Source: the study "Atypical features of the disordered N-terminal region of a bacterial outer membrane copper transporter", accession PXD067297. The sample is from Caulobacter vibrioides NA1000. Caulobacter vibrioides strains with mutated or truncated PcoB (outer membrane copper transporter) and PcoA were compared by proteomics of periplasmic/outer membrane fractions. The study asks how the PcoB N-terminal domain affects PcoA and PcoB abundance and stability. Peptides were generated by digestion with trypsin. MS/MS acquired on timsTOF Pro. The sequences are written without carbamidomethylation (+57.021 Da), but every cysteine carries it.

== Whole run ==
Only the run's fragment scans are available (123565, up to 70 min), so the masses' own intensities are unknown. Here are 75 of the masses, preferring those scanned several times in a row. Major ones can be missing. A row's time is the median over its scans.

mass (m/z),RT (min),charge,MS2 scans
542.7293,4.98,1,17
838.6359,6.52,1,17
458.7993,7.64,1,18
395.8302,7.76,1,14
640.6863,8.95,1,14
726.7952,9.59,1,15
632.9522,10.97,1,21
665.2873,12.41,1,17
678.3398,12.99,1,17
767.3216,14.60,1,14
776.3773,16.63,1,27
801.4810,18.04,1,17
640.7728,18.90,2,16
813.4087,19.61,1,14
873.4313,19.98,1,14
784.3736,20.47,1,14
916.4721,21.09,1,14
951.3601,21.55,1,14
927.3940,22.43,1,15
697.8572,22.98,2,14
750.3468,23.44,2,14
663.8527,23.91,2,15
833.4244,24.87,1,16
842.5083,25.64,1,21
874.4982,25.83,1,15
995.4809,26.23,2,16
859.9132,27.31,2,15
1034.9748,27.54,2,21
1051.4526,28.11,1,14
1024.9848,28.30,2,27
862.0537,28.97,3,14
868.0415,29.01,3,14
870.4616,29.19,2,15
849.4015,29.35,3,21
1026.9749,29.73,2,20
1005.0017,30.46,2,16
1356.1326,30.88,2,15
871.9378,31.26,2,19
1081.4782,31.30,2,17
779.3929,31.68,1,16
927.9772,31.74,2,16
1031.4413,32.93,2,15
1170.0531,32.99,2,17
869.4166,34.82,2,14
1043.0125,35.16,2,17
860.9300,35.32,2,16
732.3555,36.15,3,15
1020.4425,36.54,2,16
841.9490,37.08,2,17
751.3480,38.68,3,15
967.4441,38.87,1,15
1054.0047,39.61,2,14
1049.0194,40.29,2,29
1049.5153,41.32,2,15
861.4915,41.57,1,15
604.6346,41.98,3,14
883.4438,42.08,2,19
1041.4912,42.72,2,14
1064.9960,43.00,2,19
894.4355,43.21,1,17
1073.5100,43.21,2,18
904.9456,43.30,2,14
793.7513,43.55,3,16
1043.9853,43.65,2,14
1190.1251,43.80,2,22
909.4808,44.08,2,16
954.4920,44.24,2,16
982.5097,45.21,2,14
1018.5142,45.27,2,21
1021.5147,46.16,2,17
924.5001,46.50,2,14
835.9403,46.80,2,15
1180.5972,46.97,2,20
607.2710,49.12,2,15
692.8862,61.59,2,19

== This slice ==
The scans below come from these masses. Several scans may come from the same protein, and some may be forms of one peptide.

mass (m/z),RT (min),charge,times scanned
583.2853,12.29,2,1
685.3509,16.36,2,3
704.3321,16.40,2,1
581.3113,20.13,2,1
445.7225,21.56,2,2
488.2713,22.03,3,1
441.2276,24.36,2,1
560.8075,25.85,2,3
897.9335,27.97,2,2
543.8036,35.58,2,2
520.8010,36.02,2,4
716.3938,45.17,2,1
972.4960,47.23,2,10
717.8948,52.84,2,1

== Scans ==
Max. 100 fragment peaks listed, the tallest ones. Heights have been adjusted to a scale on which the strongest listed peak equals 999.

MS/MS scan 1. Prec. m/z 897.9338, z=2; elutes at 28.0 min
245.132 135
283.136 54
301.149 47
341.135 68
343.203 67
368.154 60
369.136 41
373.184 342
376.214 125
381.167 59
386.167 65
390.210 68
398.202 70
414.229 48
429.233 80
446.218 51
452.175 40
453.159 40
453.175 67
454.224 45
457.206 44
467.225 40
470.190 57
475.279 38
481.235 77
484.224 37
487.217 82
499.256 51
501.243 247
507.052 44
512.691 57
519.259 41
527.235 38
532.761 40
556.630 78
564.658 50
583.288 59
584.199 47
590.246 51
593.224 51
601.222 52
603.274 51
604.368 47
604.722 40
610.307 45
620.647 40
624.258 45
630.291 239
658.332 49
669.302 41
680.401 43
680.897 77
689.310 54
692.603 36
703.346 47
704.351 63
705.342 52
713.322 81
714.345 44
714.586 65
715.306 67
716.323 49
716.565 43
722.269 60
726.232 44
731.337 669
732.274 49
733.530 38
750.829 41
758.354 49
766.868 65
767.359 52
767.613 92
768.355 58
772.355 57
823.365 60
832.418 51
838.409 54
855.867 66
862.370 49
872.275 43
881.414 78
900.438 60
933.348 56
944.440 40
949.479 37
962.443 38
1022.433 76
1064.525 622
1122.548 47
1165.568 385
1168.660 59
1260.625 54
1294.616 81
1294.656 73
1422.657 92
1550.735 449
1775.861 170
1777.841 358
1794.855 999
Peptide: MLQQETPDDYVVATGK (99%)
Protein: GDP-mannose 4,6-dehydratase (gmd, O85352)
Explained peaks: 245.132 (b2+); 368.154 (internal-QQE-H2O); 373.184 (b3+); 376.214 (y4+); 386.167 (internal-QQE); 475.279 (y5+); 484.224 (b4-NH3+); 501.243 (b4+); 532.761 (y10++); 583.288 (y11++); 590.246 (internal-PDDYV); 630.291 (b5+); 689.310 (internal-PDDYVV); 703.346 (a6+); 713.322 (b6-H2O+); 731.337 (b6+); 766.868 (y14-H2O++); 767.359 (y14-NH3++); 832.418 (y15++); 949.479 (y9-H2O+); 1064.525 (y10+); 1165.568 (y11+); 1294.616 (y12+); 1422.657 (y13+); 1550.735 (y14+); 1794.855 (prec+)

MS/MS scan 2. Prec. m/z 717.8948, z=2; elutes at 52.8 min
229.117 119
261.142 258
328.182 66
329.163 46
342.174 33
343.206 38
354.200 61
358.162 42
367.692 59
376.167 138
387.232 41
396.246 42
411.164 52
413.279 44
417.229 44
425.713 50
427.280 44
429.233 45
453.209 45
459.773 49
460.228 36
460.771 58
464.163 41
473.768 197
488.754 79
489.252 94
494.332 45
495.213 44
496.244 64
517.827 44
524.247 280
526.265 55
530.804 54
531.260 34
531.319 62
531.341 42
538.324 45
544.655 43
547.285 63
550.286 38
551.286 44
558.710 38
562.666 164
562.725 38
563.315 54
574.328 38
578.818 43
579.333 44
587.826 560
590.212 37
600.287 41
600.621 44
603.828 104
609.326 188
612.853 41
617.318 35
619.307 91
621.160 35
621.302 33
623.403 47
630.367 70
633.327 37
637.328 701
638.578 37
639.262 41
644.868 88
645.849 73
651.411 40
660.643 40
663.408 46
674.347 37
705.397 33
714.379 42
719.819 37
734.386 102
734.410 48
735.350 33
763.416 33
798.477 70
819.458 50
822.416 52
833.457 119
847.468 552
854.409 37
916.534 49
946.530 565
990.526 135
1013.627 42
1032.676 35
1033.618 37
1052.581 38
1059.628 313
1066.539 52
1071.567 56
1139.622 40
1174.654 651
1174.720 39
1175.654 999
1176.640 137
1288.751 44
Peptide: IASDHLPLVIDLE (50%); LASDHLPLVIDLE (50%)
Mass alone cannot separate the I and L versions.
Protein: Endonuclease/exonuclease/phosphatase family protein (CCNA_00557, A0A0H3C408)
Explained peaks for the first candidate: 229.117 (internal-ID); 261.142 (y2+); 358.162 (y3-H2O+); 367.692 (b7++); 376.167 (y3+); 411.164 (internal-ASDH); 453.209 (internal-SDHL); 473.768 (b9++); 489.252 (y4+); 524.247 (b5+); 538.324 (internal-PLVID); 578.818 (b11-H2O++); 587.826 (b11++); 637.328 (b6+); 734.386 (b7+); 847.468 (b8+); 946.530 (b9+); 1059.628 (b10+); 1174.654 (b11+)

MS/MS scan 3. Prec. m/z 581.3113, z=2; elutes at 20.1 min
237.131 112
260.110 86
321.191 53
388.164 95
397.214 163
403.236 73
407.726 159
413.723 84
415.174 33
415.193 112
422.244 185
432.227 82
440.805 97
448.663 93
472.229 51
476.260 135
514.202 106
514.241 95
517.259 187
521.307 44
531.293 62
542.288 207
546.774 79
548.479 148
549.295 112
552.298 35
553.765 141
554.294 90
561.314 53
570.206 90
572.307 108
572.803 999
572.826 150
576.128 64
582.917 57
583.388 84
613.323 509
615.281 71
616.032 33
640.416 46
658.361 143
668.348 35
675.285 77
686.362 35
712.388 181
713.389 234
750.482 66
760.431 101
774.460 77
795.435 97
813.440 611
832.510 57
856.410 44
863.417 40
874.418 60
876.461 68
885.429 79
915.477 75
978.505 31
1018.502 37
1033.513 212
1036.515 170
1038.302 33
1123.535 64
Peptide: KGYTVHGMLR (99%)
Protein: GDP-mannose 4,6-dehydratase (gmd, O85352)
Explained peaks: 321.191 (a3+); 432.227 (b4-H2O+); 476.260 (y4+); 517.259 (y9++); 521.307 (a5+); 531.293 (b5-H2O+); 549.295 (b5+); 572.307 (prec-H2O++); 572.803 (prec-NH3++); 613.323 (y5+); 658.361 (a6+); 668.348 (b6-H2O+); 686.362 (b6+); 712.388 (y6+); 795.435 (y7-H2O+); 813.440 (y7+); 856.410 (b8-H2O+); 874.418 (b8+); 1033.513 (y9+)

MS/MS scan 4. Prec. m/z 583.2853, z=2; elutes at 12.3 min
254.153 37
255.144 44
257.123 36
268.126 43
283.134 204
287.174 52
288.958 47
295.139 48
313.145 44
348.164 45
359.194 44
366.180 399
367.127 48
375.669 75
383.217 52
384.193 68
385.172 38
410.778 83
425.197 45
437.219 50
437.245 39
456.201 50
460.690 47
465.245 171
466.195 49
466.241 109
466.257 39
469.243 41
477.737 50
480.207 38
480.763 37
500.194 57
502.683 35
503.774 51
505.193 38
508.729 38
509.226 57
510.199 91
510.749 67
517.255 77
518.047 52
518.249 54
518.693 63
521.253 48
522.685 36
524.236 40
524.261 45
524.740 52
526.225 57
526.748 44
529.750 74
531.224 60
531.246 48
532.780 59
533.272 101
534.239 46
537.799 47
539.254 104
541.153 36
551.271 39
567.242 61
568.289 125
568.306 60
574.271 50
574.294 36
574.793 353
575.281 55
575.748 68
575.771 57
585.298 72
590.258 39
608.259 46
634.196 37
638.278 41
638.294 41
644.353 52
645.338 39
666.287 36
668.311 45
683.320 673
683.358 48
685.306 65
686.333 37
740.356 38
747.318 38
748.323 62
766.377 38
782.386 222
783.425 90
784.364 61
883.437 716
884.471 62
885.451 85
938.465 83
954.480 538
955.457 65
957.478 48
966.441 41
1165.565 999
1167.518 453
Peptide: no peptide assigned

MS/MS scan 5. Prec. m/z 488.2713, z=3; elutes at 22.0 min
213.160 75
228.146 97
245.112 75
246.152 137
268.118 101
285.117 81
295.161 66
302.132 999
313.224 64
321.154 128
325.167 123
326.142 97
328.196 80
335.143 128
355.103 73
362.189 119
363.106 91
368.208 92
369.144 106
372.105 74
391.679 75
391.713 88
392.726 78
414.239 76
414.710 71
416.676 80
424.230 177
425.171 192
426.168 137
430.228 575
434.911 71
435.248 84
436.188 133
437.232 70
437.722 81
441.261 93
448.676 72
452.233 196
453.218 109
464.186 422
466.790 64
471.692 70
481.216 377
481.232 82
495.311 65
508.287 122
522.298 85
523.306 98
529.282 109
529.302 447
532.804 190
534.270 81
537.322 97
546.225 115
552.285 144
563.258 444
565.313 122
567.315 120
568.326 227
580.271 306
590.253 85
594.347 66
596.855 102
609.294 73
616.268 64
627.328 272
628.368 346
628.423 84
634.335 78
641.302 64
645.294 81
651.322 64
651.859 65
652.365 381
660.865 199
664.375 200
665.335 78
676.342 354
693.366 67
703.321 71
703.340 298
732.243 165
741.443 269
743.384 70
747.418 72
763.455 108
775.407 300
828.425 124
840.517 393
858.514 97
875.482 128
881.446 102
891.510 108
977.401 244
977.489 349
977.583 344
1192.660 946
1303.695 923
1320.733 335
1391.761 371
Peptide: AAQGASHVIVVKPGE (99%)
Protein: FeS assembly protein SufD (sufD, A0A0H3C7S9)
Explained peaks: 213.160 (internal-VI); 302.132 (y3+); 430.228 (y4+); 508.287 (b11-H2O++); 529.302 (y5+); 532.804 (y10++); 568.326 (y11++); 628.368 (y6+); 651.859 (y13-H2O++); 652.365 (y13-NH3++); 660.865 (y13++); 741.443 (y7+); 840.517 (y8+); 977.583 (y9+); 1192.660 (y12+); 1303.695 (y13-NH3+); 1320.733 (y13+); 1391.761 (y14+)

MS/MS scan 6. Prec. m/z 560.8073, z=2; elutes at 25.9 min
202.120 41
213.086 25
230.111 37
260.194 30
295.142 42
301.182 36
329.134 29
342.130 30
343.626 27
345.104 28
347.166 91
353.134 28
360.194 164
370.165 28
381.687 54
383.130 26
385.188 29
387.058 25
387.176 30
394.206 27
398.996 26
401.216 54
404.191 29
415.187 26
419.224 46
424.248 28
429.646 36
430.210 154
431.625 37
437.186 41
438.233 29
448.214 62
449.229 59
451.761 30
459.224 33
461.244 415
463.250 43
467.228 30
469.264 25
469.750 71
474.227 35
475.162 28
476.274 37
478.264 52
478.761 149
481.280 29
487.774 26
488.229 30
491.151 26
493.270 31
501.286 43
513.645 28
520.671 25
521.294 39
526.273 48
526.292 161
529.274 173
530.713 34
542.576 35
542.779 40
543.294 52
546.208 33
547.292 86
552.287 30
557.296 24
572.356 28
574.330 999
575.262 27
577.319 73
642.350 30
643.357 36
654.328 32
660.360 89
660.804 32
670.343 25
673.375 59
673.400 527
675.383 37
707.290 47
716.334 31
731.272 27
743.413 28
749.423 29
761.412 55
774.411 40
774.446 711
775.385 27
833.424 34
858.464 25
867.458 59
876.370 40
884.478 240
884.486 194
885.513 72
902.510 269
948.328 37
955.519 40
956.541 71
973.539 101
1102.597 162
Peptide: FAQTVLTGGAR (99%)
Protein: FeS assembly protein SufD (sufD, A0A0H3C7S9)
Explained peaks: 202.120 (internal-QT-CO); 230.111 (internal-QT); 347.166 (b3+); 360.194 (y4+); 430.210 (b4-H2O+); 448.214 (b4+); 451.761 (y9++); 461.244 (y5+); 478.264 (y10-H2O++); 478.761 (y10-NH3++); 529.274 (b5-H2O+); 547.292 (b5+); 552.287 (prec-NH3++); 557.296 (y6-NH3+); 574.330 (y6+); 642.350 (b6-H2O+); 643.357 (b6-NH3+); 660.360 (b6+); 673.400 (y7+); 743.413 (b7-H2O+); 761.412 (b7+); 774.446 (y8+); 884.486 (y9-H2O+); 902.510 (y9+); 955.519 (y10-H2O+); 973.539 (y10+)

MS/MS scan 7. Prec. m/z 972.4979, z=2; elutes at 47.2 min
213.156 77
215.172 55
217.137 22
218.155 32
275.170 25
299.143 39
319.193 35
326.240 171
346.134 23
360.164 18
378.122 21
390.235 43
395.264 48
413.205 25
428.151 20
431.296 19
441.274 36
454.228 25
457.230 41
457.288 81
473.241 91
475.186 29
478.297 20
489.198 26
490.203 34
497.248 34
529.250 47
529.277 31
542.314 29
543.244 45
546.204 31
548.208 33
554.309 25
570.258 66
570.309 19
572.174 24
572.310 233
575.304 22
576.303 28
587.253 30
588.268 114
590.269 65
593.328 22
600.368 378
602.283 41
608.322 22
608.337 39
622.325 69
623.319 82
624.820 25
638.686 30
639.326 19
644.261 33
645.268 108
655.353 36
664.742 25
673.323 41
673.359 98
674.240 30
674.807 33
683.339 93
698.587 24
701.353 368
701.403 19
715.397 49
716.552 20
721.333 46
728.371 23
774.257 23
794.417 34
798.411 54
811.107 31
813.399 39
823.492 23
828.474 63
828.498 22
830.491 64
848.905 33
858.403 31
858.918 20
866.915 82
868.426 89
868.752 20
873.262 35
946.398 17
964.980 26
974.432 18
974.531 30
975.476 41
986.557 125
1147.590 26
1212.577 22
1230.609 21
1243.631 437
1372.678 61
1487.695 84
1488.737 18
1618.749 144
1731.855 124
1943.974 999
Peptide: VILMDEPCSALDPIATAK (99%)
Protein: Phosphate import ATP-binding protein PstB (pstB, B8GYG4)
Explained peaks: 213.156 (b2+); 319.193 (y3+); 326.240 (b3+); 390.235 (y4+); 457.288 (b4+); 473.241 (internal-ILMD); 489.198 (internal-LMDE); 554.309 (b5-H2O+); 572.310 (b5+); 600.368 (y6+); 622.325 (y12++); 673.359 (a6+); 683.339 (b6-H2O+); 701.353 (b6+); 715.397 (y7+); 798.411 (b7+); 828.474 (y8+); 986.557 (y10+); 1243.631 (y12+); 1372.678 (y13+); 1487.695 (y14+); 1618.749 (y15+); 1731.855 (y16+); 1943.974 (prec+)

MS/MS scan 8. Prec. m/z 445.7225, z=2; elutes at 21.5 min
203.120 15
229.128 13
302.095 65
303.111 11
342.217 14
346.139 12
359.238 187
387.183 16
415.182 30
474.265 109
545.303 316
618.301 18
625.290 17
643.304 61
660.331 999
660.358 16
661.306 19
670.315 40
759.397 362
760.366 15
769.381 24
Peptide: MVDADIAR (99%)
Protein: GDP-mannose 4,6-dehydratase (gmd, O85352)
Explained peaks: 203.120 (a2+); 229.128 (y2-NH3+); 302.095 (internal-DAD); 342.217 (y3-NH3+); 346.139 (b3+); 359.238 (y3+); 415.182 (internal-DADI); 474.265 (y4+); 545.303 (y5+); 643.304 (y6-NH3+); 660.331 (y6+); 759.397 (y7+)

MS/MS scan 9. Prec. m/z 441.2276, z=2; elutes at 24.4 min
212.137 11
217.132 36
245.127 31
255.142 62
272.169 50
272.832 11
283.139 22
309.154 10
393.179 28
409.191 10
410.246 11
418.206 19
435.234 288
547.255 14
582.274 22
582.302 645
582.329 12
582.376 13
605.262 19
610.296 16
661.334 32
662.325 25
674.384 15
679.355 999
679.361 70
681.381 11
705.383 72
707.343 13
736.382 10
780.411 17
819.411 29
Peptide: TTPFYPR (99%)
Protein: GDP-mannose 4,6-dehydratase (gmd, O85352)
Explained peaks: 217.132 (internal-PF-CO); 245.127 (internal-PF); 255.142 (y2-NH3+); 272.169 (y2+); 283.139 (y4-NH3++); 418.206 (y3-NH3+); 435.234 (y3+); 582.302 (y4+); 610.296 (b5+); 662.325 (y5-NH3+); 679.355 (y5+); 707.343 (b6+); 780.411 (y6+)

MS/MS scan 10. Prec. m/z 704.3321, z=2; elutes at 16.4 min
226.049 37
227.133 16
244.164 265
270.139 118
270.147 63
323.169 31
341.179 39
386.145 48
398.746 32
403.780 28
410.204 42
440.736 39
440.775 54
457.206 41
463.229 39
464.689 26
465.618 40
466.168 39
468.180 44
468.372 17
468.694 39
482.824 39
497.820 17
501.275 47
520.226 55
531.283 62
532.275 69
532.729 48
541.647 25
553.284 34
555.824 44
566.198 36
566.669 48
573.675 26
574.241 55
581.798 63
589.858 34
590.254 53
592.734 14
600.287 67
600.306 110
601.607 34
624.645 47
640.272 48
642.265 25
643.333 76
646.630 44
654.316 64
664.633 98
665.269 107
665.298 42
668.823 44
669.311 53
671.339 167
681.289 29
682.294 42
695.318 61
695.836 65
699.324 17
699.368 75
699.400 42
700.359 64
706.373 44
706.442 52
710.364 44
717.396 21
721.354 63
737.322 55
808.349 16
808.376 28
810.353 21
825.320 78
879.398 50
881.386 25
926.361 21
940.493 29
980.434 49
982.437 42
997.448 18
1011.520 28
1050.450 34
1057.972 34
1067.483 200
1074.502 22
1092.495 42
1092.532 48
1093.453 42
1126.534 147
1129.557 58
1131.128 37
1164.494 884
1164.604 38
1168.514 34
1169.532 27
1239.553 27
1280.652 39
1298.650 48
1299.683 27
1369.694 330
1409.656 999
Peptide: APATSTAAPATADPK with a potassium ion in place of a proton (+37.956 Da) (unlocalised) (90%)
Protein: Phosphate import ATP-binding protein PstB (pstB, B8GYG4)
Explained peaks: 244.164 (y2+); 270.147 (internal-PAT); 323.169 (b4-H2O+); 341.179 (b4+); 410.204 (b5-H2O+); 468.180 (y4+); 600.306 (b7+); 640.272 (y6+); 668.823 (y14++); 671.339 (b8+); 695.318 (prec-H2O++); 737.322 (y7+); 808.349 (y8+); 879.398 (y9+); 980.434 (y10+); 1011.520 (b12+); 1050.450 (y11-NH3+); 1067.483 (y11+); 1164.494 (b13+); 1168.514 (y12+); 1239.553 (y13+)

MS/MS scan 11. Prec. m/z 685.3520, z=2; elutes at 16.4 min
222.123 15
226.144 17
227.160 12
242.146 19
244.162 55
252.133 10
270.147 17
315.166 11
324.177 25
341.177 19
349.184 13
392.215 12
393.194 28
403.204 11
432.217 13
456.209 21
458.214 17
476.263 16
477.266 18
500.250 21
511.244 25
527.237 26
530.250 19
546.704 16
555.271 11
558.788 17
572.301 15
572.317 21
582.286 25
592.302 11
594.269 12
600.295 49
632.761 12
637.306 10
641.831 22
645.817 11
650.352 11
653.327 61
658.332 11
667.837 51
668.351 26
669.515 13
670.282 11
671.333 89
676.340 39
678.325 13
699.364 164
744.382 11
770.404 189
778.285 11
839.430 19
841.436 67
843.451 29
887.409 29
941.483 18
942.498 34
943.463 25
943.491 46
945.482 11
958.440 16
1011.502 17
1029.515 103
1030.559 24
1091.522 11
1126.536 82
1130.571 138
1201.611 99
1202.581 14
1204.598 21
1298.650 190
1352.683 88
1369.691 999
Relative to scan 10, the neutral mass is about 37.96 Da lighter. Recurring here: scan 10's b4+, b7+, b8+, b12+ and y2+. Moved by the same mass: scan 10's b13+ to 1126.536, y7+ to 699.364, y8+ to 770.404, y9+ to 841.436, y11+ to 1029.515.
Peptide: APATSTAAPATADPK (99%)
Protein: Phosphate import ATP-binding protein PstB (pstB, B8GYG4)
Explained peaks: 222.123 (b3-H2O+); 244.162 (y2+); 341.177 (b4+); 456.209 (internal-PATAD); 511.244 (b6-H2O+); 572.301 (a7+); 582.286 (b7-H2O+); 592.302 (y13-H2O++); 600.295 (b7+); 653.327 (b8-H2O+); 671.333 (b8+); 676.340 (prec-H2O++); 699.364 (y7+); 770.404 (y8+); 839.430 (b10+); 841.436 (y9+); 942.498 (y10+); 1011.502 (b12+); 1029.515 (y11+); 1126.536 (b13+); 1130.571 (y12+); 1201.611 (y13+); 1298.650 (y14+); 1369.691 (prec+)

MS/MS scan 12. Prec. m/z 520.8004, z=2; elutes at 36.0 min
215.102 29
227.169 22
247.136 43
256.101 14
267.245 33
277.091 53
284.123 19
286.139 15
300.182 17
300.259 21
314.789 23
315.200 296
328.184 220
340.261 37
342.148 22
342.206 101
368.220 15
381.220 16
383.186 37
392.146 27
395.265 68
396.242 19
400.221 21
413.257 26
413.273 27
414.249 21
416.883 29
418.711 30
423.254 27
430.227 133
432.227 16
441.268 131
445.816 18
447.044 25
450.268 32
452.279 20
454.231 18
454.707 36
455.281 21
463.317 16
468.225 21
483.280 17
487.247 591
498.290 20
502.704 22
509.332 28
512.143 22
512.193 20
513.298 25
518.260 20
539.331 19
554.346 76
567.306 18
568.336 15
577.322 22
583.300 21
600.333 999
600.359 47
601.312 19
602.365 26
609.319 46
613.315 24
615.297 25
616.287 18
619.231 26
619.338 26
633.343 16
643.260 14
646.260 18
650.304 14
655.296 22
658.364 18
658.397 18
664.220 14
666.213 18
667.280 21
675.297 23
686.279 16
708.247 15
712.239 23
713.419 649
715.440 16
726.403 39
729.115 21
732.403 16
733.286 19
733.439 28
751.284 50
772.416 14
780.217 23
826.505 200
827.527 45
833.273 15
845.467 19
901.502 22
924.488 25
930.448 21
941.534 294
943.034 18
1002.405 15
Peptide: VDLLLGDPAK (99%)
Protein: GDP-mannose 4,6-dehydratase (gmd, O85352)
Explained peaks: 215.102 (b2+); 284.123 (internal-DPA); 286.139 (internal-LGD); 315.200 (y3+); 328.184 (b3+); 413.273 (a4+); 423.254 (b4-H2O+); 430.227 (y4+); 441.268 (b4+); 455.281 (internal-DLLL); 487.247 (y5+); 554.346 (b5+); 583.300 (y6-NH3+); 600.333 (y6+); 713.419 (y7+); 726.403 (b7+); 826.505 (y8+); 924.488 (y9-NH3+); 941.534 (y9+)

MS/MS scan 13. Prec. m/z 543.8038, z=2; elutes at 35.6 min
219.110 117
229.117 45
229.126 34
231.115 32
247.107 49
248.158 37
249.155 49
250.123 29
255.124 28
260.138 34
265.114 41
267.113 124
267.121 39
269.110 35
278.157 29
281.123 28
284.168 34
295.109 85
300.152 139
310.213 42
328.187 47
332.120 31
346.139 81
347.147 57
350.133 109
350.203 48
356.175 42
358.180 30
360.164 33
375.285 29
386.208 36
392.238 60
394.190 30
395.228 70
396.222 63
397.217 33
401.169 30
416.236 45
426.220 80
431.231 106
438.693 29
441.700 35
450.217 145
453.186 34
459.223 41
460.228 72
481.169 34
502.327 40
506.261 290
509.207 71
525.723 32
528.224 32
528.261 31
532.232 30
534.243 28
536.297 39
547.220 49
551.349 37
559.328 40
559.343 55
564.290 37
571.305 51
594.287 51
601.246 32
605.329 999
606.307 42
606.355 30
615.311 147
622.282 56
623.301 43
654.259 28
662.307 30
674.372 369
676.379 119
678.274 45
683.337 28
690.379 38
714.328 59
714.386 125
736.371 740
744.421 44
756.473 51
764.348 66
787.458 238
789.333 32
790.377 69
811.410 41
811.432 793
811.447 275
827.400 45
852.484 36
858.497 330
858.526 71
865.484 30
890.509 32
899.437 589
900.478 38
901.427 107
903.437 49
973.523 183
Peptide: LDAIDGELLK (99%)
Protein: chorismate mutase (CCNA_02305, A0A0H3C8Q9)
Explained peaks: 229.117 (b2+); 300.152 (b3+); 395.228 (b4-H2O+); 502.327 (y4+); 528.261 (b5+); 559.343 (y5+); 674.372 (y6+); 714.328 (b7+); 787.458 (y7+); 827.400 (b8+); 858.497 (y8+); 973.523 (y9+)
Likely co-fragmented peptide: GEYMVDLMK, 2+, precursor 543.25. Ions: 350.133 (b3+); 506.261 (y4+); 605.329 (y5+); 736.371 (y6+); 899.437 (y7+)

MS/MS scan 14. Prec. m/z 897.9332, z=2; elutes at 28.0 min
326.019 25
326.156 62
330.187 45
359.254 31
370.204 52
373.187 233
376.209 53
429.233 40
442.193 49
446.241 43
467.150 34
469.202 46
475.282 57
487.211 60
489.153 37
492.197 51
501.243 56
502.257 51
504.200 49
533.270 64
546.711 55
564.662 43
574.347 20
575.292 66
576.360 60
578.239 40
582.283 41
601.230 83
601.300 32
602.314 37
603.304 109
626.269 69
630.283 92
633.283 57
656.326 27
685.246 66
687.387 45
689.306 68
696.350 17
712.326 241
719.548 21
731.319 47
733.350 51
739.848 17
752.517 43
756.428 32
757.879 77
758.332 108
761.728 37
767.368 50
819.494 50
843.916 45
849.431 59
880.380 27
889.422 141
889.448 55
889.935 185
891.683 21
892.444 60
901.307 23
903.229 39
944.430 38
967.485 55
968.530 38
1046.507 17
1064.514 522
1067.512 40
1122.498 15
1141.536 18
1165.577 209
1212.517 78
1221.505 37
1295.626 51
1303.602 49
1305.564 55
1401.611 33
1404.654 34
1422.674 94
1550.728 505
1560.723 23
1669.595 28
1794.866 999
Same precursor as scan 1 and at about the same time. The peaks in common include scan 1's b4+, b5+, y4+, y5+, y10+, y11+, y13+ and y14+.
Peptide: MLQQETPDDYVVATGK (99%)
Protein: GDP-mannose 4,6-dehydratase (gmd, O85352)
Explained peaks: 370.204 (internal-LQQ); 373.187 (b3+); 376.209 (y4+); 475.282 (y5+); 487.211 (internal-QQET); 501.243 (b4+); 574.347 (y6+); 630.283 (b5+); 689.306 (internal-PDDYVV); 731.319 (b6+); 767.368 (y14-NH3++); 889.422 (prec-NH3++); 967.485 (y9+); 1046.507 (y10-H2O+); 1064.514 (y10+); 1165.577 (y11+); 1221.505 (b10+); 1401.611 (b12-H2O+); 1404.654 (y13-H2O+); 1422.674 (y13+); 1550.728 (y14+)

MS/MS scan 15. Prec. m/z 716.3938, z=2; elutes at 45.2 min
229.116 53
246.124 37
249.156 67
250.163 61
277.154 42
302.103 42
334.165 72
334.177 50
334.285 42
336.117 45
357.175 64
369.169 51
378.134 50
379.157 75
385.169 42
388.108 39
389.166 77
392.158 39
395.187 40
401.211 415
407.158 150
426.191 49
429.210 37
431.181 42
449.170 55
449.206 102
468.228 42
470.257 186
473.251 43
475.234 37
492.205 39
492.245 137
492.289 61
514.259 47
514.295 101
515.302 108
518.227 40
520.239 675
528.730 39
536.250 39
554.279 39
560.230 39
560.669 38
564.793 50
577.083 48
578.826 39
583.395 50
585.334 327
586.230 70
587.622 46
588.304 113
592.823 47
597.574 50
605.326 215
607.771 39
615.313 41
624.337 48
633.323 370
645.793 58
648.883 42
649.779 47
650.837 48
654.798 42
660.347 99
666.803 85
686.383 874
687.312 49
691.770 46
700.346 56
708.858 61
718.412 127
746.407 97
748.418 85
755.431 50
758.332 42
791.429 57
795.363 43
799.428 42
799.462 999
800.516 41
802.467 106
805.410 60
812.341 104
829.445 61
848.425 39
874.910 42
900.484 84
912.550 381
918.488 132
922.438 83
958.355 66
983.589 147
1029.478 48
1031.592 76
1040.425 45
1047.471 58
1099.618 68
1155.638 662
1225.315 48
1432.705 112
Peptide: LYGDAILTALPER (99%)
Protein: Endonuclease/exonuclease/phosphatase family protein (CCNA_00557, A0A0H3C408)
Explained peaks: 249.156 (a2+); 277.154 (b2+); 334.177 (b3+); 336.117 (internal-YGD); 357.175 (internal-GDAI); 401.211 (y3+); 407.158 (internal-YGDA); 449.206 (b4+); 492.245 (a5+); 492.289 (y9++); 514.295 (y4+); 520.239 (b5+); 585.334 (y5+); 605.326 (a6+); 615.313 (b6-H2O+); 633.323 (b6+); 650.837 (y12-H2O++); 686.383 (y6+); 718.412 (a7+); 746.407 (b7+); 799.462 (y7+); 829.445 (b8-H2O+); 900.484 (b9-H2O+); 912.550 (y8+); 918.488 (b9+); 983.589 (y9+); 1031.592 (b10+); 1155.638 (y11+)

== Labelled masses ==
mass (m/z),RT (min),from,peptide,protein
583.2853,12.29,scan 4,unknown,-
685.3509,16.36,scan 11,APATSTAAPATADPK,pstB
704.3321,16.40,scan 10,"APATSTAAPATADPK, carrying a potassium ion in place of a proton (+37.956 Da) at an undetermined site",pstB
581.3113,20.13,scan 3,KGYTVHGMLR,gmd
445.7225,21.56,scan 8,MVDADIAR,gmd
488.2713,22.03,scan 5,AAQGASHVIVVKPGE,sufD
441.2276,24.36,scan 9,TTPFYPR,gmd
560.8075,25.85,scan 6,FAQTVLTGGAR,sufD
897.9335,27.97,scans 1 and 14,MLQQETPDDYVVATGK,gmd
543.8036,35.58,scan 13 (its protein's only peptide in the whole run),LDAIDGELLK,chorismate mutase (A0A0H3C8Q9) (rests on one peptide)
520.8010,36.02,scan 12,VDLLLGDPAK,gmd
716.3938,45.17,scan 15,LYGDAILTALPER,Endonuclease/exonuclease/phosphatase family protein (A0A0H3C408)
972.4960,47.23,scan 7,VILMDEPCSALDPIATAK,pstB
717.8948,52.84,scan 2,IASDHLPLVIDLE (I or L uncertain),Endonuclease/exonuclease/phosphatase family protein (A0A0H3C408)

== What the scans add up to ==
- Scans 1, 3, 8, 9, 12 and 14: 5 peptides of GDP-mannose 4,6-dehydratase (gmd, O85352). These scans cover residues 25-34, 143-149, 235-250, 285-294 and 314-321 of its 325 residues.
- Scans 2 and 15: 2 peptides of Endonuclease/exonuclease/phosphatase family protein (CCNA_00557, A0A0H3C408). These scans cover residues 79-91 and 233-245 of its 259 residues.
- Scans 5 and 6: 2 peptides of FeS assembly protein SufD (sufD, A0A0H3C7S9). These scans cover residues 88-102 and 161-171 of its 342 residues.
- Scans 7, 10 and 11: 2 peptides of Phosphate import ATP-binding protein PstB (pstB, B8GYG4). These scans cover residues 12-26 and 191-208 of its 274 residues.